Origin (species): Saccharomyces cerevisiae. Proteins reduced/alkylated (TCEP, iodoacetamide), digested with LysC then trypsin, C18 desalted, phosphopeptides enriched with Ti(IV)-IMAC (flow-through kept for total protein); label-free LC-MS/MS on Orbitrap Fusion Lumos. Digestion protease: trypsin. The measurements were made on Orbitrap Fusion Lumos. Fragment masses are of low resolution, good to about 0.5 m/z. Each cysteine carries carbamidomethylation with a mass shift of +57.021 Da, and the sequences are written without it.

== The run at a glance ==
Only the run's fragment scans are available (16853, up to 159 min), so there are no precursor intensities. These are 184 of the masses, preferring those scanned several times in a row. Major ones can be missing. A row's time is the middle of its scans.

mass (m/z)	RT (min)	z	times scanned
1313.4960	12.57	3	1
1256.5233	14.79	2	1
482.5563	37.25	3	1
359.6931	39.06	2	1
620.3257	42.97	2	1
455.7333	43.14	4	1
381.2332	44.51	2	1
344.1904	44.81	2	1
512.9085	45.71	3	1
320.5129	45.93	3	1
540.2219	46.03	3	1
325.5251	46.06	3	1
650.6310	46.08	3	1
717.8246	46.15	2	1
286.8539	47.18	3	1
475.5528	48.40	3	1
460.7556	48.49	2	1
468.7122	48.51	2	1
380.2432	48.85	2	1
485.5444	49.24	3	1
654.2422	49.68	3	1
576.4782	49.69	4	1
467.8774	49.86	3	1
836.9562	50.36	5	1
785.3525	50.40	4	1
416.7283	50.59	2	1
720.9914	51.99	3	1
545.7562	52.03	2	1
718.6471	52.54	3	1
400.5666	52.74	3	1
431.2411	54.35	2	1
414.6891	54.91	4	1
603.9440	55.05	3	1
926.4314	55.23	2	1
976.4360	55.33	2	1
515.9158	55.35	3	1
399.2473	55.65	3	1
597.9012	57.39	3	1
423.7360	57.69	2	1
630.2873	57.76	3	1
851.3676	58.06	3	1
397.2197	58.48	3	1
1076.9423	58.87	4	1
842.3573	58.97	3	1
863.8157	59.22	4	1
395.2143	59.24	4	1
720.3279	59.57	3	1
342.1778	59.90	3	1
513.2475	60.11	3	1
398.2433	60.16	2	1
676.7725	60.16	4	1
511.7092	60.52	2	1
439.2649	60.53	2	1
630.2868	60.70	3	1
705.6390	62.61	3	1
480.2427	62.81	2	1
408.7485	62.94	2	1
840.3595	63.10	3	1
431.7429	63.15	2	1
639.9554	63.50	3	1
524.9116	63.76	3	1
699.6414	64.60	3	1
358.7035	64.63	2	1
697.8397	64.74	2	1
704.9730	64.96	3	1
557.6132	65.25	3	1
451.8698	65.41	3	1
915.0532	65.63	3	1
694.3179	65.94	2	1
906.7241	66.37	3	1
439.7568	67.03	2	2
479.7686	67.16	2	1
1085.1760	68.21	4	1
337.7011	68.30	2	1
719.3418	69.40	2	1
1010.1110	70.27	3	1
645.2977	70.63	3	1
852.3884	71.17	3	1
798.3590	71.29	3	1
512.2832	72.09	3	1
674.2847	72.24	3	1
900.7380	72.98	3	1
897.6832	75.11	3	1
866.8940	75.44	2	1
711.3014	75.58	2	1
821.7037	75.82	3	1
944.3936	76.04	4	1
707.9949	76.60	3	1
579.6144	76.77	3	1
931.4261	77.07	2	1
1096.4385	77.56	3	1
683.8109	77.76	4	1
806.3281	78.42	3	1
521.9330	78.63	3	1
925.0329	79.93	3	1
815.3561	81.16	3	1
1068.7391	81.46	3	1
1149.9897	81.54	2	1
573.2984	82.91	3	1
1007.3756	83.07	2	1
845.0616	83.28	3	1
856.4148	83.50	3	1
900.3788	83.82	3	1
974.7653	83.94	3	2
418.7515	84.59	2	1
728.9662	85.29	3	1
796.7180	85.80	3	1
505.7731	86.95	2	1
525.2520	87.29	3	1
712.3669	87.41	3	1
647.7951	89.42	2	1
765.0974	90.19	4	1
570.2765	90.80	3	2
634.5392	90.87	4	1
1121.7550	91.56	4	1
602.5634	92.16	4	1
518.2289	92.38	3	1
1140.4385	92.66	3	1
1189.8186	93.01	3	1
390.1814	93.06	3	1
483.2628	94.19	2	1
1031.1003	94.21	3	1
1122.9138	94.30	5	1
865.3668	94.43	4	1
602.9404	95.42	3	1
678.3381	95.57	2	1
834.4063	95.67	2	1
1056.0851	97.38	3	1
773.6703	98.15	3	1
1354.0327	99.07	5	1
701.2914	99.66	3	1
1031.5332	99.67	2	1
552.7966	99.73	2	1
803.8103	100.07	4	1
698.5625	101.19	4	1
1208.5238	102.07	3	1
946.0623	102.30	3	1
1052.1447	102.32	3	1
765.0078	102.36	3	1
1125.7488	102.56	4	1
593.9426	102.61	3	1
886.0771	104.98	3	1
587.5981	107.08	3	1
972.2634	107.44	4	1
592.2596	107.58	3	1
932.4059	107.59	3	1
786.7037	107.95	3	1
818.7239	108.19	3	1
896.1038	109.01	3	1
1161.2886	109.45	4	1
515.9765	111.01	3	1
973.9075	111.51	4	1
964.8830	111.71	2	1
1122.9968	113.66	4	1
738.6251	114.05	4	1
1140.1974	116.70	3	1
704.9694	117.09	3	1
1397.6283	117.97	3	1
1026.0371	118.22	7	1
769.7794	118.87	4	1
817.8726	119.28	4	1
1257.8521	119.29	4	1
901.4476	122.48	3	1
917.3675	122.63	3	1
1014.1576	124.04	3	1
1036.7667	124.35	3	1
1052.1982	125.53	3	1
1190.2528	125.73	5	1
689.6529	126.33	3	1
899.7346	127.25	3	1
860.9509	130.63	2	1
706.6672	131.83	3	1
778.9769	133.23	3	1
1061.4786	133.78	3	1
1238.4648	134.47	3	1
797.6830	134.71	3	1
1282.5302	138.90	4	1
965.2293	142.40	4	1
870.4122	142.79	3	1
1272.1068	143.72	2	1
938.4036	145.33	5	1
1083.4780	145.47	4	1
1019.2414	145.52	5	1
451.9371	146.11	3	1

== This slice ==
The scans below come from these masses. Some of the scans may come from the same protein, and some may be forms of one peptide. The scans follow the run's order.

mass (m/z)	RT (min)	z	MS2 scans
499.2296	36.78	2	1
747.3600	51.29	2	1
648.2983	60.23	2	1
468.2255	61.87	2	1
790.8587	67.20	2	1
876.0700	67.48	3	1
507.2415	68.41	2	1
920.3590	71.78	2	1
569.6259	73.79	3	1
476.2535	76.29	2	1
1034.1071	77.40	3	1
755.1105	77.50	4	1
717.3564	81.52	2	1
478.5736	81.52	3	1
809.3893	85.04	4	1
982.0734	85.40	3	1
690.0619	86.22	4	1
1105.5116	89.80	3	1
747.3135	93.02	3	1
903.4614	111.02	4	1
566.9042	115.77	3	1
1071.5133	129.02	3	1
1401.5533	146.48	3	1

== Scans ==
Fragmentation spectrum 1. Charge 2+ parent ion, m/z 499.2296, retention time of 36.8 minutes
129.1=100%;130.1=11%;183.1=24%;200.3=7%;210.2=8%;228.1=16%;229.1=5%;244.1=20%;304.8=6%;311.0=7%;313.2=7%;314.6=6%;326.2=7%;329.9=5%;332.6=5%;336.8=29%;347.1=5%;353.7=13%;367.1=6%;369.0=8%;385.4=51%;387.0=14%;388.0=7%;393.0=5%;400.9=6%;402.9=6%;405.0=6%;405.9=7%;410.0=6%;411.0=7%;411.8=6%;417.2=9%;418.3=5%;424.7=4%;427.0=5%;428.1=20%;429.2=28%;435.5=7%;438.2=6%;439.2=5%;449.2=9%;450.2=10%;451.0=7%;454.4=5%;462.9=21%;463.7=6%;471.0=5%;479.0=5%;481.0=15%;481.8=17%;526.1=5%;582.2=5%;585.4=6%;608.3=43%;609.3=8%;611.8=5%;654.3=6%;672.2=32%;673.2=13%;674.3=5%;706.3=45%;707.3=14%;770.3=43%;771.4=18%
First choice: KVPM[+15.9949]DS[+79.9663]PK [0.99]
Protein: Myosin tail region-interacting protein MTI1 (BBC1, P47068)
Peaks accounted for: 129.1 y1-H2O, 200.3 a2, 210.2 b2-H2O, 228.1 b2, 244.1 y2, 313.2 y3-H3PO4, 411.0 y3, 428.1 y4-H3PO4, 450.2 prec-H3PO4^2, 526.1 y4, 672.2 y6-H3PO4, 770.3 y6

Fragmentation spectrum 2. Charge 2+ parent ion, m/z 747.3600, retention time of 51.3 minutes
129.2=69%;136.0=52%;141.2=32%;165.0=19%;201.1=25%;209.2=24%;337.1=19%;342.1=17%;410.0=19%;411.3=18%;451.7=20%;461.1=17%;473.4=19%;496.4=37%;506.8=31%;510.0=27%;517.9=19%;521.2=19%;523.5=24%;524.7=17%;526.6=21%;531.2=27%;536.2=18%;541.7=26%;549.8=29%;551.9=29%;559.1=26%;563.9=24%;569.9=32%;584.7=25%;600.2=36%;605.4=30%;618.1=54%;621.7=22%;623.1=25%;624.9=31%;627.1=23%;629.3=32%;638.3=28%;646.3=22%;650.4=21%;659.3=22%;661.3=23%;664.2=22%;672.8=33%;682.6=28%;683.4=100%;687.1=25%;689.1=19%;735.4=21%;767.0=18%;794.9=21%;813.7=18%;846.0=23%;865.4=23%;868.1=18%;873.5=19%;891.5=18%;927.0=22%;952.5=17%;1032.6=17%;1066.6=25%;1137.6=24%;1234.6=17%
First choice: SATPANSSNGANFQK [0.90]
Protein: ADP-ribosylation factor GTPase-activating protein GCS1 (GCS1, P35197)
Peaks accounted for: 129.2 y1-H2O, 141.2 b2-H2O, 536.2 y4, 618.1 y12^2, 629.3 b7, 646.3 y6-H2O, 664.2 y6, 865.4 y8, 952.5 y9, 1066.6 y10, 1137.6 y11, 1234.6 y12

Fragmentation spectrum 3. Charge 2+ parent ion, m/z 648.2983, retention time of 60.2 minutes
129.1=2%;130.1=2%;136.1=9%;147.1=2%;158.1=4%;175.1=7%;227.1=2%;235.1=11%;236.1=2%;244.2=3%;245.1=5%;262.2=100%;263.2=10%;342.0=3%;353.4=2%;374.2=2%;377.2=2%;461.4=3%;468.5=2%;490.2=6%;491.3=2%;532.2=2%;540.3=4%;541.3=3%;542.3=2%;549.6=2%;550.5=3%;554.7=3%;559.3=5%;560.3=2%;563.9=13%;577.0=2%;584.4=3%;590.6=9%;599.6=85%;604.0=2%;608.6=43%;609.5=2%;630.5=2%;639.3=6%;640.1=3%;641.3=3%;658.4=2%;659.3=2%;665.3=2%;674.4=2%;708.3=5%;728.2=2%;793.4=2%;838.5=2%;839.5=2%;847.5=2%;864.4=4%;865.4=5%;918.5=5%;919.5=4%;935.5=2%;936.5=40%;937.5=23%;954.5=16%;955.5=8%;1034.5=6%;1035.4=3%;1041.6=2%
First choice: VYARS[+79.9663]VYDSR [0.98]
Protein: Enolase 2 (ENO2, P00925) (or a close relative)
Peaks accounted for: 136.1 Imm-Y, 158.1 y1-NH3, 175.1 y1, 235.1 a2, 244.2 y2-H2O, 262.2 y2, 263.2 b2, 377.2 y3, 490.2 b4, 491.3 b4 13C, 540.3 y4, 559.3 b5-H3PO4, 560.3 b5-H3PO4 13C, 599.6 prec-H3PO4^2, 658.4 b6-H3PO4, 708.3 y6-H3PO4, 864.4 y7-H3PO4, 935.5 y8-H3PO4, 936.5 b8-H3PO4, 937.5 b8-H3PO4 13C, 1034.5 b8, 1035.4 b8 13C

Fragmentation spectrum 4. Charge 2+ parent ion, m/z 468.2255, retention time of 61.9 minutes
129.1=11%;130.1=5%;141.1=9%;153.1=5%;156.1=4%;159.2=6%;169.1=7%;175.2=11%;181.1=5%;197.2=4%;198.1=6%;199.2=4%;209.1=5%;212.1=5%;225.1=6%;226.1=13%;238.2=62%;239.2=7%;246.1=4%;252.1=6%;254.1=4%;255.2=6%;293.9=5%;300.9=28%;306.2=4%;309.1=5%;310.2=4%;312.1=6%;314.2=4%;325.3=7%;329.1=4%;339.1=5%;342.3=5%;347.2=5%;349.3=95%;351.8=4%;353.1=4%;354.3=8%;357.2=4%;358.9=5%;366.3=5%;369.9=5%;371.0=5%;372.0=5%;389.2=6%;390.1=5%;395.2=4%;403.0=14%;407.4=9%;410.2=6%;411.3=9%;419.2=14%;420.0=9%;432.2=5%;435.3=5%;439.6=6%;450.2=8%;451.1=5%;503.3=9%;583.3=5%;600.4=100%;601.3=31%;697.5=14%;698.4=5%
First choice: S[+79.9663]APPNITR [0.99]
Protein: Down-regulator of invasive growth 2 (DIG2, Q03373)
Peaks accounted for: 141.1 b2-H3PO4, 175.2 y1, 238.2 b3-H3PO4, 300.9 y5^2, 349.3 y6^2, 389.2 y3, 419.2 prec-H3PO4^2, 503.3 y4, 583.3 y5-NH3, 600.4 y5, 601.3 y5 13C, 697.5 y6, 698.4 y6 13C

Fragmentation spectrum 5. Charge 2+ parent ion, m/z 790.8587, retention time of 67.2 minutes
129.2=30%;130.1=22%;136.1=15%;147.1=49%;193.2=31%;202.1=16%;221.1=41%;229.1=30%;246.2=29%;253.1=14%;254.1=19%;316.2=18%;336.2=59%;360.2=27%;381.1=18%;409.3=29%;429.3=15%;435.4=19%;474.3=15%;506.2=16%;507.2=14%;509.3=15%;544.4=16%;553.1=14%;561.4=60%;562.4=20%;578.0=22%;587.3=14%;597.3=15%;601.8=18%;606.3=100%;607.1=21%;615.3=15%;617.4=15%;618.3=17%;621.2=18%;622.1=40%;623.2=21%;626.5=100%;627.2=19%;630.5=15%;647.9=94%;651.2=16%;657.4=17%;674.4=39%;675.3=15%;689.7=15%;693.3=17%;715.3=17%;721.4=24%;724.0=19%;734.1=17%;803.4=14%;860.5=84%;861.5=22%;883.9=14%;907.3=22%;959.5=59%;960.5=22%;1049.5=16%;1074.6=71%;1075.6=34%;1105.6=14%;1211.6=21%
First choice: ST[+79.9663]THDVGEISNNVK [0.45]; alternatively STT[+79.9663]HDVGEISNNVK [0.25]; alternatively S[+79.9663]TTHDVGEISNNVK [0.25]
Protein: Myosin tail region-interacting protein MTI1 (BBC1, P47068)
Peaks accounted for, taking the likeliest candidate: 129.2 y1-H2O, 147.1 y1, 246.2 y2, 360.2 y3, 409.3 b4-H3PO4, 474.3 y4, 561.4 y5, 562.4 y5 13C, 606.3 y11^2, 622.1 b5, 657.4 y6-NH3, 674.4 y6, 675.3 y6 13C, 693.3 a6, 721.4 b6, 803.4 y7, 860.5 y8, 861.5 y8 13C, 907.3 b8, 959.5 y9, 960.5 y9 13C, 1074.6 y10, 1075.6 y10 13C, 1211.6 y11

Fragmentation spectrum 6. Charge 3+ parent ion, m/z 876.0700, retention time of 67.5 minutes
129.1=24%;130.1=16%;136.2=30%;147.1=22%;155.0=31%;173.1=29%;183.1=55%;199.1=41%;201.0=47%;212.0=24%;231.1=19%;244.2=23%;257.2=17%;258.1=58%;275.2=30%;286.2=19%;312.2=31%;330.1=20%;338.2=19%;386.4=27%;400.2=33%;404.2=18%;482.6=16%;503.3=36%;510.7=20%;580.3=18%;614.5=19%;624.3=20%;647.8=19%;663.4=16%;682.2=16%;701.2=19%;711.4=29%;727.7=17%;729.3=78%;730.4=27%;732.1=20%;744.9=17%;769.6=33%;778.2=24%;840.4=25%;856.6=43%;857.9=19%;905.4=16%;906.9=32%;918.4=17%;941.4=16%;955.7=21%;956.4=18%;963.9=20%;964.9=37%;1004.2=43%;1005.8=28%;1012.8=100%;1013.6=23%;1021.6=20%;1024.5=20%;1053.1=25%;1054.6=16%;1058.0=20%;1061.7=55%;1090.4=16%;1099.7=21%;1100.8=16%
First choice: EAESSPNTGS[+79.9663]TEQRTIQPEVEQK with an M+1 precursor [0.50]; alternatively EAESSPNTGST[+79.9663]EQRTIQPEVEQK with an M+1 precursor [0.30]; alternatively EAESSPNTGSTEQRT[+79.9663]IQPEVEQK with an M+1 precursor [0.15]
Protein: Myosin tail region-interacting protein MTI1 (BBC1, P47068)
Peaks accounted for, taking the likeliest candidate: 129.1 y1-H2O, 147.1 y1, 173.1 a2, 183.1 b2-H2O, 201.0 b2, 257.2 y2-H2O, 275.2 y2, 330.1 b3, 404.2 y3, 503.3 y4, 614.5 y10^2, 711.4 y6-H2O, 729.3 y6, 730.4 y6 13C, 778.2 b14^2, 840.4 y7-NH3, 856.6 y15-H3PO4^2, 905.4 y15^2, 906.9 y16-H3PO4^2, 956.4 y16^2, 963.9 y17-H3PO4^2, 1061.7 y18^2, 1099.7 y20-H3PO4^2

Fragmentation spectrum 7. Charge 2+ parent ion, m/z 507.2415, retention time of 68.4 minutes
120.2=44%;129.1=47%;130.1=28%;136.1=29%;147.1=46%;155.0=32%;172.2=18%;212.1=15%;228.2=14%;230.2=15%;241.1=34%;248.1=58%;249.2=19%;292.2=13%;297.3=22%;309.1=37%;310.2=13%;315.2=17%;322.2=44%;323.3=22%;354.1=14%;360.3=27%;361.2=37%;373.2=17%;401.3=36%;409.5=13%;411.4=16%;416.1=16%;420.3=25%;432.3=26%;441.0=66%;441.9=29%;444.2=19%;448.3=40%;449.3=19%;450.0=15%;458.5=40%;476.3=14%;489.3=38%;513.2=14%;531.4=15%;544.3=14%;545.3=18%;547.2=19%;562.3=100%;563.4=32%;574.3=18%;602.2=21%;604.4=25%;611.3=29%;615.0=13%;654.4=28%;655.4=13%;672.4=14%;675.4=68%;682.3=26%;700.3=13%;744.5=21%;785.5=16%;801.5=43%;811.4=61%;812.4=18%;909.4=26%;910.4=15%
First choice: NGS[+79.9663]INSLTK [0.99]
Protein: Myosin tail region-interacting protein MTI1 (BBC1, P47068)
Peaks accounted for: 129.1 y1-H2O, 147.1 y1, 155.0 b2-NH3, 172.2 b2, 230.2 y2-H2O, 241.1 b3-H3PO4, 248.1 y2, 354.1 b4-H3PO4, 361.2 y3, 401.3 y8-H3PO4^2, 448.3 y4, 458.5 prec-H3PO4^2, 544.3 y5-H2O, 545.3 y5-NH3, 562.3 y5, 563.4 y5 13C, 675.4 y6, 744.5 y7-H3PO4, 801.5 y8-H3PO4

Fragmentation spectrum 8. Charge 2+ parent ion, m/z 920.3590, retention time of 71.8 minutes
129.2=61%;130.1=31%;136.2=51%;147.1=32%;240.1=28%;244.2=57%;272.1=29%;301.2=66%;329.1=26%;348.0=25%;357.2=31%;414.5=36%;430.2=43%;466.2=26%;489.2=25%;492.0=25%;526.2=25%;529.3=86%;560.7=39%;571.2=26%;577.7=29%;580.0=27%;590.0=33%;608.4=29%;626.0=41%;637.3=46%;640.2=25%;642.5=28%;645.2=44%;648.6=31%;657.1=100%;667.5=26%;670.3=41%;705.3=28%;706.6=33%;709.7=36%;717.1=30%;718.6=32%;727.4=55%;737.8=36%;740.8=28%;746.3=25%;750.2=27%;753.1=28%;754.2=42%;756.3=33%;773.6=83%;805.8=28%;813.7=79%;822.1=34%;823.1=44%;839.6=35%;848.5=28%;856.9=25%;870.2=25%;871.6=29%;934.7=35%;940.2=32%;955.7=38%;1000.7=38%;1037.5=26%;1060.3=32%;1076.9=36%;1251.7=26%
First choice: SS[+79.9663]DSS[+79.9663]SEDEVKVEGPK [0.25]; alternatively S[+79.9663]SDSS[+79.9663]SEDEVKVEGPK [0.20]; alternatively S[+79.9663]SDS[+79.9663]SSEDEVKVEGPK [0.20]; alternatively SS[+79.9663]DS[+79.9663]SSEDEVKVEGPK [0.20]
Protein: Nucleoporin NUP2 (NUP2, P32499)
Peaks accounted for, taking the likeliest candidate: 129.2 y1-H2O, 147.1 y1, 244.2 y2, 272.1 b3-H3PO4, 301.2 y3, 430.2 y4, 492.0 y9-H2O^2, 526.2 b5-H3PO4, 529.3 y5, 750.2 b14-H3PO4^2, 756.3 y7, 822.1 b7-H2O, 871.6 prec-H3PO4^2, 1000.7 y9

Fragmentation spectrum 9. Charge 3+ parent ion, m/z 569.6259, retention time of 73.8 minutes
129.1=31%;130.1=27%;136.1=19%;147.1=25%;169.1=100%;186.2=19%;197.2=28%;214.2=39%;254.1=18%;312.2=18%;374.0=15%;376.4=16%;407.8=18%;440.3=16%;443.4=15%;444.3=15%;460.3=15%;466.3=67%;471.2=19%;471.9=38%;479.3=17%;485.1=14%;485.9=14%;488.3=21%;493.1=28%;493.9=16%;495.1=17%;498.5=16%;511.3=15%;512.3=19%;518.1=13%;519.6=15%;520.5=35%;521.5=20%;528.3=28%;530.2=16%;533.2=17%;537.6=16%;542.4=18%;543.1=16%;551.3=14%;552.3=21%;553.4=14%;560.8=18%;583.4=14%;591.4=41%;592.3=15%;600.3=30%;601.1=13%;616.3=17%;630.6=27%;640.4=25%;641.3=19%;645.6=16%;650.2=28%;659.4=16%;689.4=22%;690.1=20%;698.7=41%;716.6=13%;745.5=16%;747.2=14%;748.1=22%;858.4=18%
First choice: VNPVGSS[+79.9663]KLEQNNIK [0.65]; alternatively VNPVGS[+79.9663]SKLEQNNIK [0.35]
Protein: Putative serine/threonine-protein kinase YPL150W (YPL150W, Q12152)
Peaks accounted for, taking the likeliest candidate: 129.1 y1-H2O, 147.1 y1, 186.2 a2, 197.2 b2-NH3, 214.2 b2, 312.2 b7-H3PO4^2, 376.4 b8-H3PO4^2, 466.3 y12^3 or y13-H3PO4^3, 488.3 y4, 493.9 y8^2, 600.3 y11-H3PO4^2, 616.3 y5, 698.7 y13-H3PO4^2 or y12^2, 745.5 y6

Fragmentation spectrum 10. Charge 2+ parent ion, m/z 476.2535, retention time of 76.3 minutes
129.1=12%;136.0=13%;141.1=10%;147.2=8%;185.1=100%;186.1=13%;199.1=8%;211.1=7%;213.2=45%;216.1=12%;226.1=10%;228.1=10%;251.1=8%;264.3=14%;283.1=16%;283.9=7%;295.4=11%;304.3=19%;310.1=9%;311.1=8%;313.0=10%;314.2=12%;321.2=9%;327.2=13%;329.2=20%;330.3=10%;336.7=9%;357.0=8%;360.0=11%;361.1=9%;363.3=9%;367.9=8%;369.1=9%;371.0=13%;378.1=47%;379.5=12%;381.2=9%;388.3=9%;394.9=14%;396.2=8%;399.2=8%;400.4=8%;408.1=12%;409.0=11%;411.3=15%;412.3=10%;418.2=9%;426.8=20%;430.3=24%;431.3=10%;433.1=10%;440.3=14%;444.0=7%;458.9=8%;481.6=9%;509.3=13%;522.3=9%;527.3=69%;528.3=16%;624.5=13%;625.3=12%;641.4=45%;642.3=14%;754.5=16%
First choice: VLNPTLS[+79.9663]K [0.70]; alternatively VLNPT[+79.9663]LSK [0.30]
Protein: Putative serine/threonine-protein kinase YPL150W (YPL150W, Q12152)
Peaks accounted for, taking the likeliest candidate: 129.1 y1-H2O, 147.2 y1, 185.1 a2, 213.2 b2, 216.1 y2-H3PO4, 310.1 b3-NH3, 314.2 y2, 327.2 b3, 329.2 y3-H3PO4, 378.1 y7-H3PO4^2, 430.3 y4-H3PO4, 431.3 y4-H3PO4 13C, 527.3 y5-H3PO4, 528.3 y4, 625.3 y5, 641.4 y6-H3PO4, 642.3 y6-H3PO4 13C, 754.5 y7-H3PO4

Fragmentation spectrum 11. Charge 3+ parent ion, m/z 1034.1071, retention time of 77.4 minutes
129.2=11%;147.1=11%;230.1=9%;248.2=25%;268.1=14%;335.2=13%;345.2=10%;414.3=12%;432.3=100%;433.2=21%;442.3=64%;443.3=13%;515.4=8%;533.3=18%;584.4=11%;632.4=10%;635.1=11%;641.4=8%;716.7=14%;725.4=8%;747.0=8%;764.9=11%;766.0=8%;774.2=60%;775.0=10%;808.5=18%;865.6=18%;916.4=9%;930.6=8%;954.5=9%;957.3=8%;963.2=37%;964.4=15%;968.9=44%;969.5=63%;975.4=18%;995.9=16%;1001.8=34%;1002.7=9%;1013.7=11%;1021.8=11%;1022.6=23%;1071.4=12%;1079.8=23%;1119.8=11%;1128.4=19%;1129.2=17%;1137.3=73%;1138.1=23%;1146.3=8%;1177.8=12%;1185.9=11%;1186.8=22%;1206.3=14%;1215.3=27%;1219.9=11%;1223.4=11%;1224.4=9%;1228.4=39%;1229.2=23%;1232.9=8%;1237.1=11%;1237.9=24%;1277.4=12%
First choice: RVADAQIQRETYDS[+79.9663]NES[+79.9663]DDDVTPSTK [0.85]; alternatively RVADAQIQRET[+79.9663]YDSNES[+79.9663]DDDVTPSTK [0.05]
Protein: Nucleoporin NUP2 (NUP2, P32499)
Peaks accounted for, taking the likeliest candidate: 147.1 y1, 230.1 y2-H2O, 248.2 y2, 335.2 y3, 414.3 y4-H2O or a4, 432.3 y4, 433.2 y4 13C, 442.3 b4, 443.3 b4 13C, 515.4 y5-H2O, 533.3 y5, 584.4 b10^2, 632.4 y6, 635.1 b11^2, 641.4 b6, 716.7 b12^2, 764.9 b13-H2O^2, 774.2 b13^2, 808.5 b14-H3PO4^2, 865.6 b15-H3PO4^2 or b8-NH3, 1001.8 prec-H3PO4^3, 1013.7 b17-H3PO4^2, 1128.4 b19-H3PO4^2, 1177.8 b19^2

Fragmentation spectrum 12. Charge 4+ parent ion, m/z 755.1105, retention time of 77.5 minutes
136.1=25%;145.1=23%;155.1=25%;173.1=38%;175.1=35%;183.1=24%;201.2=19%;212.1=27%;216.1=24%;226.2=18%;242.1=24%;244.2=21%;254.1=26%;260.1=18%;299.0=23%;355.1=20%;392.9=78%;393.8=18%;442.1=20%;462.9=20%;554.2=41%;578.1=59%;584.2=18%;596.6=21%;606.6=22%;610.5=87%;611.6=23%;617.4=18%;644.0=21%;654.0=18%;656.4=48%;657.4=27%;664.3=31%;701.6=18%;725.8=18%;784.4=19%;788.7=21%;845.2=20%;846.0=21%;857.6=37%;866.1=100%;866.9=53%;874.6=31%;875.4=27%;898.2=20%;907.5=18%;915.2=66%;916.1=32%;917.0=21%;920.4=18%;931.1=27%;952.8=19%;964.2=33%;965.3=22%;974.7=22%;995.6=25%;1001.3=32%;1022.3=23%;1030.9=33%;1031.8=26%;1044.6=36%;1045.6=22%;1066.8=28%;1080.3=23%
First choice: LSATSQTAASATPGVAQS[+79.9663]REGT[+79.9663]PLENRR with an M+1 precursor [0.65]; alternatively LSATSQTAASAT[+79.9663]PGVAQSREGT[+79.9663]PLENRR with an M+1 precursor [0.10]; alternatively LSATSQTAASAT[+79.9663]PGVAQS[+79.9663]REGTPLENRR with an M+1 precursor [0.05]
Protein: ADP-ribosylation factor GTPase-activating protein GCS1 (GCS1, P35197), if the peptide is right
Peaks accounted for, taking the likeliest candidate: 173.1 a2, 175.1 y1, 183.1 b2-H2O, 201.2 b2, 244.2 a3, 254.1 b3-H2O, 355.1 b4-H2O, 392.9 y6^2, 462.9 y8-H3PO4^2, 784.4 y6, 915.2 y16-H3PO4^2 or y15^2, 964.2 y16^2, 1022.3 y8, 1044.6 y19-H3PO4^2, 1080.3 y20-H3PO4^2

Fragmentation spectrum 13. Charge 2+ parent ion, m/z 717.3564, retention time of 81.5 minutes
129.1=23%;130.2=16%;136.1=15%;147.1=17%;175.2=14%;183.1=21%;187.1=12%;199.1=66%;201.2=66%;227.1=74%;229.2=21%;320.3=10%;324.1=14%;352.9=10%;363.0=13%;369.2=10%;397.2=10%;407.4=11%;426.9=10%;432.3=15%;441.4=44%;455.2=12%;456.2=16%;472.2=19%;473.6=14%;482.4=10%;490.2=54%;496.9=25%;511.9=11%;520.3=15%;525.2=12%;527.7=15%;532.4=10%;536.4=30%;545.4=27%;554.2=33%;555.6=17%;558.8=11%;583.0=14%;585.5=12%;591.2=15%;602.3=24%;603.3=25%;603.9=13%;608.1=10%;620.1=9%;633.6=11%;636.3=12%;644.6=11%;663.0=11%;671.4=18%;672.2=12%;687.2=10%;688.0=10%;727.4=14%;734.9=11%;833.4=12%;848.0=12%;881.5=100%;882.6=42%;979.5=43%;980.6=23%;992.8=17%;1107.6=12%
First choice: DLPEPIS[+79.9663]PETKK [0.90]; alternatively DLPEPISPET[+79.9663]KK [0.10]
Protein: Myosin tail region-interacting protein MTI1 (BBC1, P47068)
Peaks accounted for, taking the likeliest candidate: 129.1 y1-H2O, 147.1 y1, 201.2 a2, 229.2 b2, 441.4 y8-H3PO4^2, 455.2 b4, 490.2 y8^2, 602.3 y5, 603.3 y10^2, 671.4 y6-H3PO4, 881.5 y8-H3PO4, 979.5 y8, 980.6 y8 13C, 1107.6 y10-H3PO4

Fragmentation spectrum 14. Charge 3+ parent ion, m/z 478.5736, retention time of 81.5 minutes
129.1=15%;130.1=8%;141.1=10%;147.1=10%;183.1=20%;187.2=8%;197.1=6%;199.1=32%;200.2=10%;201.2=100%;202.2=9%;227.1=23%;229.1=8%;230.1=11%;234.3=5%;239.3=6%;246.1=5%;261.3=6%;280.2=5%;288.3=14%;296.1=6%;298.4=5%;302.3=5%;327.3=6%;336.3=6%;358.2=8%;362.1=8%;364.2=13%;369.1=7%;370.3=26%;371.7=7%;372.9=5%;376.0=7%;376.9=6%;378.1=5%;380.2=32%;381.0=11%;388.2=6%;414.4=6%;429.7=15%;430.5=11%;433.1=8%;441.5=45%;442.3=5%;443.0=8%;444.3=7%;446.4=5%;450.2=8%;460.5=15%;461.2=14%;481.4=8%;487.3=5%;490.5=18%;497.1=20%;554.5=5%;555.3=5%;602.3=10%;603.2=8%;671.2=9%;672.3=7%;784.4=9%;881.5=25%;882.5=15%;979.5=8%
The same neutral mass as scan 13, at another charge and at about the same time. Recurring here: that scan's b2, y1, y5, y8 and y8^2.
First choice: DLPEPIS[+79.9663]PETKK [0.95]
Protein: Myosin tail region-interacting protein MTI1 (BBC1, P47068)
Peaks accounted for: 129.1 y1-H2O, 147.1 y1, 201.2 a2, 229.1 b2, 336.3 y6-H3PO4^2, 358.2 y3-H2O, 370.3 y9^3 or y10-H3PO4^3, 441.5 y8-H3PO4^2 or y7^2, 487.3 y4-H2O, 490.5 y8^2, 554.5 y10-H3PO4^2, 602.3 y5, 784.4 y7-H3PO4, 881.5 y8-H3PO4, 979.5 y8

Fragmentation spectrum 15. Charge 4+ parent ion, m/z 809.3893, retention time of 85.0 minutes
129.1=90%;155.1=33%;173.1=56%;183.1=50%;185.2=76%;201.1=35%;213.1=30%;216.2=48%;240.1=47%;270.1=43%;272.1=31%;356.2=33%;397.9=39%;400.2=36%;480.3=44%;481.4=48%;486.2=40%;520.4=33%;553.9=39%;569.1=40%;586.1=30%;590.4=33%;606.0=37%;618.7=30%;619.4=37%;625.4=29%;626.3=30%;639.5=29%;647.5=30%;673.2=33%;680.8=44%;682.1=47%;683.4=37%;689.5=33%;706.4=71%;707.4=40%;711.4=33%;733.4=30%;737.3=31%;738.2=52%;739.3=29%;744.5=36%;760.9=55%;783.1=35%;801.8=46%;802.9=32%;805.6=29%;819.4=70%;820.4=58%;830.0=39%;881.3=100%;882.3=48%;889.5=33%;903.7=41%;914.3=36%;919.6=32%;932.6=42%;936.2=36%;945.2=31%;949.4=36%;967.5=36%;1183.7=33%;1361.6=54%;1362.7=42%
First choice: EASQEDDNNNVEKPSSKPAFN[+0.9840]LISNAGTEK [0.55]; alternatively EASQEDDNNN[+0.9840]VEKPSSKPAFNLISNAGTEK [0.10]; alternatively EASQEDDNN[+0.9840]NVEKPSSKPAFNLISNAGTEK [0.05]; alternatively EASQEDDN[+0.9840]NNVEKPSSKPAFNLISNAGTEK [0.05]
Protein: Nucleoporin NUP2 (NUP2, P32499), if the peptide is right
Peaks accounted for, taking the likeliest candidate: 129.1 y1-H2O, 173.1 a2, 201.1 b2, 619.4 y6, 625.4 b17^3 or y18-NH3^3, 706.4 y7, 707.4 y7 13C, 737.3 b13^2, 783.1 y22^3, 819.4 y8, 881.3 y17^2, 889.5 b8, 932.6 y9

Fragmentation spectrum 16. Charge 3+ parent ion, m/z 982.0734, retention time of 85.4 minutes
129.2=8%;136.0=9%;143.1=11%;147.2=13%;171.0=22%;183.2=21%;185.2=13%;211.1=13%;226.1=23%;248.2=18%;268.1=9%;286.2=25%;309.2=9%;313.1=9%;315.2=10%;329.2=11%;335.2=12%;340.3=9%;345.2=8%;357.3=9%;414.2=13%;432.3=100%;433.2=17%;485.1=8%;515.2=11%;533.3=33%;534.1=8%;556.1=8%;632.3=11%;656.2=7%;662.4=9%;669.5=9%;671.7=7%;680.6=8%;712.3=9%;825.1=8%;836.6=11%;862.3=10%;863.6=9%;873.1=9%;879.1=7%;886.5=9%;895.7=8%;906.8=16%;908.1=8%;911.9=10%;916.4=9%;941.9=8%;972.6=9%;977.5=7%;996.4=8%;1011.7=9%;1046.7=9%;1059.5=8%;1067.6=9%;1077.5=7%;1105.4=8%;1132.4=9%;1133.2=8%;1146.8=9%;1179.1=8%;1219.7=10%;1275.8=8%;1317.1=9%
First choice: VADAQIQRETYDS[+79.9663]NES[+79.9663]DDDVTPSTK [0.45]; alternatively VADAQIQRETY[+79.9663]DSNES[+79.9663]DDDVTPSTK [0.20]; alternatively VADAQIQRET[+79.9663]YDSNES[+79.9663]DDDVTPSTK [0.15]; alternatively VADAQIQRET[+79.9663]YDS[+79.9663]NESDDDVTPSTK [0.05]
Protein: Nucleoporin NUP2 (NUP2, P32499)
Peaks accounted for, taking the likeliest candidate: 129.2 y1-H2O, 136.0 Imm-Y, 143.1 a2, 147.2 y1, 171.0 b2, 248.2 y2, 268.1 b3-H2O, 286.2 b3, 329.2 a4, 335.2 y3, 357.3 b4, 414.2 y4-H2O, 432.3 y4, 433.2 y4 13C, 485.1 b5, 515.2 y5-H2O, 533.3 y5, 534.1 y5 13C, 632.3 y6, 836.6 b14^2, 862.3 y8, 977.5 y9, 1011.7 b9, 1275.8 b11

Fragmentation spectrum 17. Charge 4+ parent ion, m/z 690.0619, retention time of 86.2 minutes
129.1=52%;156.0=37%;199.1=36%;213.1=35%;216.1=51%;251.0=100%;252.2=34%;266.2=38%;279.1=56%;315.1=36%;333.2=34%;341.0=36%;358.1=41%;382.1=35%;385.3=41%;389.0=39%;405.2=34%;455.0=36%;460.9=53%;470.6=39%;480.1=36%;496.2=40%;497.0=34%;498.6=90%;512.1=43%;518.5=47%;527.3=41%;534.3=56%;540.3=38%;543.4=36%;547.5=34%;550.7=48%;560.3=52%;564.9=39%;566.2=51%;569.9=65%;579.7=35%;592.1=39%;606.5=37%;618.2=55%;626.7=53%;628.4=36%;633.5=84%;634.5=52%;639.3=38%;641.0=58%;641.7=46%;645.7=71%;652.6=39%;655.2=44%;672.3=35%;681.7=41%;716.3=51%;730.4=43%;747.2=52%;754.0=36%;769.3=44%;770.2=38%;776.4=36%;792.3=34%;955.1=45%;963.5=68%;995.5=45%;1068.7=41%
First choice: KHS[+79.9663]MVEQAFQIGNNESENVNSGEK with an M+1 precursor [0.98]
Protein: Myosin tail region-interacting protein MTI1 (BBC1, P47068)
Peaks accounted for: 266.2 b2, 333.2 y3, 405.2 a3, 534.3 y5, 633.5 y6, 792.3 b6, 963.5 y9

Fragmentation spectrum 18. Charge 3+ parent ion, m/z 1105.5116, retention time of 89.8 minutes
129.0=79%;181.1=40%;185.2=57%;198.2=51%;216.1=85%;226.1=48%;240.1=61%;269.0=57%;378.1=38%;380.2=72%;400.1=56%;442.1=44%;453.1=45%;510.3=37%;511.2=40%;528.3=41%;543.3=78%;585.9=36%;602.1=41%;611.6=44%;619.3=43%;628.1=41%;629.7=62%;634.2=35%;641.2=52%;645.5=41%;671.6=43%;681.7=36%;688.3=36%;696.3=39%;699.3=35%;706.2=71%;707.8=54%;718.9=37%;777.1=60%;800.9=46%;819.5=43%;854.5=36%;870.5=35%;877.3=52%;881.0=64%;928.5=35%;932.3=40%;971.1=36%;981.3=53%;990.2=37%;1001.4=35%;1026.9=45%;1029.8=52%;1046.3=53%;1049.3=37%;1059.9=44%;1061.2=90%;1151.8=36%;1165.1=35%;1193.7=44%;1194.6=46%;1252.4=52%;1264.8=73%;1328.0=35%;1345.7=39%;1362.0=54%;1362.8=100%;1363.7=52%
First choice: EAS[+79.9663]QEDDNNNVEKPSSKPAFNLISNAGTEK with an M+1 precursor [0.50]; alternatively EASQEDDNNNVEKPS[+79.9663]SKPAFNLISNAGTEK with an M+1 precursor [0.20]; alternatively EASQEDDNNNVEKPSS[+79.9663]KPAFNLISNAGTEK with an M+1 precursor [0.20]
Protein: Nucleoporin NUP2 (NUP2, P32499)
Peaks accounted for, taking the likeliest candidate: 619.3 y6, 706.2 y7, 819.5 y8, 881.0 y17^2, 932.3 y9, 1046.3 y10, 1061.2 b19^2, 1193.7 y11, 1264.8 y12

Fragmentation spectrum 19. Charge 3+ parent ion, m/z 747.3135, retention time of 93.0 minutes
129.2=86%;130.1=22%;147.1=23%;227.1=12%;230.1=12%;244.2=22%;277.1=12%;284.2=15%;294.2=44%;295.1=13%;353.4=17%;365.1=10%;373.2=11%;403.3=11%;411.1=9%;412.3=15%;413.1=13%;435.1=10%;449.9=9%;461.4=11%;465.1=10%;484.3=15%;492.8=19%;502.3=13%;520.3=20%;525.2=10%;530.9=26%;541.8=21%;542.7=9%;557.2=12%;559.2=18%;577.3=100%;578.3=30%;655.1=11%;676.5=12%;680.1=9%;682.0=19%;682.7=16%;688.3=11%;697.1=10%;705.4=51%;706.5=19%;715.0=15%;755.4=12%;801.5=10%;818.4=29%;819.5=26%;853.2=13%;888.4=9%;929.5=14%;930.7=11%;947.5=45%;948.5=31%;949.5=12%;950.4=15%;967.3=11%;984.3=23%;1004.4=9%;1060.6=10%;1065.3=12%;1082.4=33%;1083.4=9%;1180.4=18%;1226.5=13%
First choice: KDES[+79.9663]DS[+79.9663]ENDIEIKGPEFK [0.99]
Protein: Nucleoporin NUP2 (NUP2, P32499)
Peaks accounted for: 129.2 y1-H2O, 147.1 y1, 227.1 b2-NH3, 244.2 b2, 294.2 y2, 353.4 y6^2, 373.2 b3, 484.3 b8-H3PO4^2, 502.3 y4-H2O, 520.3 y4, 530.9 y9^2, 541.8 b9-H3PO4^2 or b14-H3PO4^3, 557.2 b5-H3PO4, 577.3 y5, 578.3 y5 13C, 705.4 y6, 706.5 y6 13C, 715.0 prec-H3PO4^3, 801.5 y7-NH3, 818.4 y7, 853.2 b7-H3PO4, 929.5 y8-H2O, 947.5 y8, 948.5 y8 13C, 967.3 b8-H3PO4, 1060.6 y9, 1065.3 b8, 1082.4 b9-H3PO4, 1083.4 b9-H3PO4 13C, 1180.4 b9

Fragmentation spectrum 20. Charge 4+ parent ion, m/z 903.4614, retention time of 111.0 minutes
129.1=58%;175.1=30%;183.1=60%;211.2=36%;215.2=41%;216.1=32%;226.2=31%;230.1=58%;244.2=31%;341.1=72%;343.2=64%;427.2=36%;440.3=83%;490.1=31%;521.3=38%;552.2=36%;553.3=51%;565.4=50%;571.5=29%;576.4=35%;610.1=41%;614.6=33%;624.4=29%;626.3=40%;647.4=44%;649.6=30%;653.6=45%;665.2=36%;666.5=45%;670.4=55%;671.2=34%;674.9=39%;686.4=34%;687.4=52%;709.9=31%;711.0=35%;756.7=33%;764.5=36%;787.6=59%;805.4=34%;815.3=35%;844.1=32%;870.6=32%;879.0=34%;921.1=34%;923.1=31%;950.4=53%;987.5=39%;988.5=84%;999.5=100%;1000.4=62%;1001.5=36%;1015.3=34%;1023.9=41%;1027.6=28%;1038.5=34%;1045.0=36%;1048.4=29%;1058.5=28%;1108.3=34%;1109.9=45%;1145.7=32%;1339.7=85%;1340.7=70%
First choice: PITQIIS[+79.9663]ASDSEAGPKPSISLVPDKPSEPETSPR [0.35]; alternatively PITQIISAS[+79.9663]DSEAGPKPSISLVPDKPSEPETSPR [0.30]; alternatively PITQIISASDS[+79.9663]EAGPKPSISLVPDKPSEPETSPR [0.15]
Protein: Sterol 3-beta-glucosyltransferase (ATG26, Q06321), if the peptide is right
Peaks accounted for, taking the likeliest candidate: 175.1 y1, 211.2 b2, 440.3 b4, 553.3 b5, 666.5 b6, 686.4 y6, 815.3 y7, 879.0 prec-H3PO4^4, 987.5 b19^2, 999.5 y9, 1000.4 y9 13C, 1109.9 y21^2, 1339.7 y12, 1340.7 y12 13C

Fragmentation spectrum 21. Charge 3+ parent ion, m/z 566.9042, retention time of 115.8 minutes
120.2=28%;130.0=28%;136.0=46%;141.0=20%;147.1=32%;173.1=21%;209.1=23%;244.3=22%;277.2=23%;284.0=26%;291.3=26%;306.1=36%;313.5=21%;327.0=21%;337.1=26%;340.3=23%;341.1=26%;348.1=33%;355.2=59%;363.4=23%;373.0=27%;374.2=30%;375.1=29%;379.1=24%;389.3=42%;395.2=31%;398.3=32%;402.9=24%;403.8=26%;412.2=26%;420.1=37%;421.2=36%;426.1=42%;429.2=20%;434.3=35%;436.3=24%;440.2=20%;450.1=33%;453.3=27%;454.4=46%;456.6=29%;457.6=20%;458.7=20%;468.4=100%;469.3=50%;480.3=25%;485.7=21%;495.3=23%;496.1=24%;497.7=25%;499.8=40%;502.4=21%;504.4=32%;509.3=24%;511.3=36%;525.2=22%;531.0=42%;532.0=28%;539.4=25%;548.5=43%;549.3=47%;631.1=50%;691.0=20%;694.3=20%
First choice: unknown

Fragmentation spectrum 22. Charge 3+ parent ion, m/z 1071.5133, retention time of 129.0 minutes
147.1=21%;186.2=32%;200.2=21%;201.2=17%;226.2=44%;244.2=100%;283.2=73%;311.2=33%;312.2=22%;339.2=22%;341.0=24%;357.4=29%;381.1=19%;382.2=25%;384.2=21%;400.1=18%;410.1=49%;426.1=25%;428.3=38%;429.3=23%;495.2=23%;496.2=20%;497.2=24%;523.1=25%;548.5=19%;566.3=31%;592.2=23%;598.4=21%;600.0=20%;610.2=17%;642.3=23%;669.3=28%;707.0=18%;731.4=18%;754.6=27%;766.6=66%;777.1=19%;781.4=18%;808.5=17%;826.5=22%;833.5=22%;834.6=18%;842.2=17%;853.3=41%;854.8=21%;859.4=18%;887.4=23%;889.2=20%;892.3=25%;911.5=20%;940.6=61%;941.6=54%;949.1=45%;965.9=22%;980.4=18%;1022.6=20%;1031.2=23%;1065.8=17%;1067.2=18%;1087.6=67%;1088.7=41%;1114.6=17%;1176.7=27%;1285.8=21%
First choice: NVSPTTNLRVESN[+0.9840]GDT[+79.9663]NNMFSSPAGLALPK [0.45]; alternatively NVSPTTNLRVESNGDT[+79.9663]N[+0.9840]NMFSSPAGLALPK [0.10]; alternatively NVSPTTNLRVESNGDT[+79.9663]NN[+0.9840]MFSSPAGLALPK [0.10]; alternatively NVS[+79.9663]PTTNLRVESNGDTNNMFSSPAGLALPK with an M+1 precursor [0.10]
Protein: Transcription initiation factor TFIID subunit 4 (TAF4, P50105), if the peptide is right
Peaks accounted for, taking the likeliest candidate: 147.1 y1, 186.2 a2, 226.2 y2-H2O, 244.2 y2, 283.2 b3-H2O, 339.2 y3-H2O, 357.4 y3, 381.1 b4-NH3, 410.1 y4-H2O, 428.3 y4, 598.4 y6, 669.3 y7, 766.6 y8, 853.3 y9, 940.6 y10, 949.1 b18-H3PO4^2, 1087.6 y11, 1088.7 y11 13C

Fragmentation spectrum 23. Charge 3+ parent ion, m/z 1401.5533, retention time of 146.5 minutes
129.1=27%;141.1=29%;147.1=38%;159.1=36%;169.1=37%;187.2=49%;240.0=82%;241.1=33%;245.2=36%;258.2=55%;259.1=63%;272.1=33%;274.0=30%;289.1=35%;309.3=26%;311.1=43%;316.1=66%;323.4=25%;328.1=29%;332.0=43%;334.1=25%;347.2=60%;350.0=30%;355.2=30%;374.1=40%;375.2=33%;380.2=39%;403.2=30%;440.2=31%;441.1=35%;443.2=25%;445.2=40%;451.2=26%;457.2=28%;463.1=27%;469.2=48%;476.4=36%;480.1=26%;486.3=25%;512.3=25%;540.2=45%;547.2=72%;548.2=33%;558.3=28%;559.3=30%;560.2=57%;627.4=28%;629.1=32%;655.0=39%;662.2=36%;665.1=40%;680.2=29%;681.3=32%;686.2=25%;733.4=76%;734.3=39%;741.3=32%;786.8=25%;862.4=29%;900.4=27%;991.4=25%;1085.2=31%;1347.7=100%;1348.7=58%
First choice: ADEFDSFPAASAAAAEEEEDDDVDLFGS[+79.9663]DDEEADAEAEK [0.85]
Protein: Elongation factor 1-beta (EFB1, P32471)
Peaks accounted for: 129.1 y1-H2O, 147.1 y1, 159.1 a2, 169.1 b2-H2O, 187.2 b2, 316.1 b3, 347.2 y3, 463.1 b4, 476.4 y4, 547.2 y5, 548.2 y5 13C, 560.2 b5-H2O, 662.2 y6, 733.4 y7, 734.3 y7 13C, 862.4 y8, 991.4 y9, 1085.2 b21^2

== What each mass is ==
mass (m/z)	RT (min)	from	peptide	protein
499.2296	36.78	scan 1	KVPM[+15.9949]DS[+79.9663]PK	BBC1
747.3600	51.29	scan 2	SATPANSSNGANFQK	GCS1
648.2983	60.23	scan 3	VYARS[+79.9663]VYDSR	ENO2 (or a close relative)
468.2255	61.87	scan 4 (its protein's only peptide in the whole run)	S[+79.9663]APPNITR	DIG2 (rests on one peptide)
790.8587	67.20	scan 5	ST[+79.9663]THDVGEISNNVK (site uncertain)	BBC1
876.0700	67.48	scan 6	EAESSPNTGS[+79.9663]TEQRTIQPEVEQK with an M+1 precursor (site uncertain)	BBC1
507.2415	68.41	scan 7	NGS[+79.9663]INSLTK	BBC1
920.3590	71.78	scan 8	SS[+79.9663]DSS[+79.9663]SEDEVKVEGPK (site uncertain)	NUP2
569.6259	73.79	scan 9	VNPVGSS[+79.9663]KLEQNNIK (site uncertain)	YPL150W
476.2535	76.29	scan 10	VLNPTLS[+79.9663]K (site uncertain)	YPL150W
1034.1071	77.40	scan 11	RVADAQIQRETYDS[+79.9663]NES[+79.9663]DDDVTPSTK (site uncertain)	NUP2
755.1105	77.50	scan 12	LSATSQTAASATPGVAQS[+79.9663]REGT[+79.9663]PLENRR with an M+1 precursor (uncertain)	GCS1, if the peptide is right
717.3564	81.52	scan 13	DLPEPIS[+79.9663]PETKK (site uncertain)	BBC1
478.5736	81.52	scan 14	DLPEPIS[+79.9663]PETKK	BBC1
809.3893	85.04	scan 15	EASQEDDNNNVEKPSSKPAFN[+0.9840]LISNAGTEK (uncertain)	NUP2, if the peptide is right
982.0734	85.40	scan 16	VADAQIQRETYDS[+79.9663]NES[+79.9663]DDDVTPSTK (site uncertain)	NUP2
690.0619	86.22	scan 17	KHS[+79.9663]MVEQAFQIGNNESENVNSGEK with an M+1 precursor	BBC1
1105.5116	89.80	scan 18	EAS[+79.9663]QEDDNNNVEKPSSKPAFNLISNAGTEK with an M+1 precursor (site uncertain)	NUP2
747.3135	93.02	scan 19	KDES[+79.9663]DS[+79.9663]ENDIEIKGPEFK	NUP2
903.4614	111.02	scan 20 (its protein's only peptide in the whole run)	PITQIIS[+79.9663]ASDSEAGPKPSISLVPDKPSEPETSPR (only a guess)	ATG26, if the peptide is right (rests on one peptide)
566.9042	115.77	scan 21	no label	-
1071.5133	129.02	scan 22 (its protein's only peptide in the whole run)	NVSPTTNLRVESN[+0.9840]GDT[+79.9663]NNMFSSPAGLALPK (only a guess)	TAF4, if the peptide is right (rests on one peptide)
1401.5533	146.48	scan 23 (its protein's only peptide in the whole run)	ADEFDSFPAASAAAAEEEEDDDVDLFGS[+79.9663]DDEEADAEAEK	EFB1 (rests on one peptide)

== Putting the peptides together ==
- Scans 1, 5, 6, 7, 13, 14 and 17: 6 peptides of Myosin tail region-interacting protein MTI1 (BBC1, P47068). These scans cover residues 74-108, 153-160, 563-586, 629-637 and 893-906 of its 1157 residues.
- Scans 8, 11, 16, 18 and 19: 5 peptides of Nucleoporin NUP2 (NUP2, P32499). These scans cover residues 4-29, 160-175, 200-217 and 397-426 of its 720 residues. Scan 15 may belong here too.
- Scans 9 and 10: 2 peptides of Putative serine/threonine-protein kinase YPL150W (YPL150W, Q12152). These scans cover residues 2-16 and 435-442 of its 901 residues.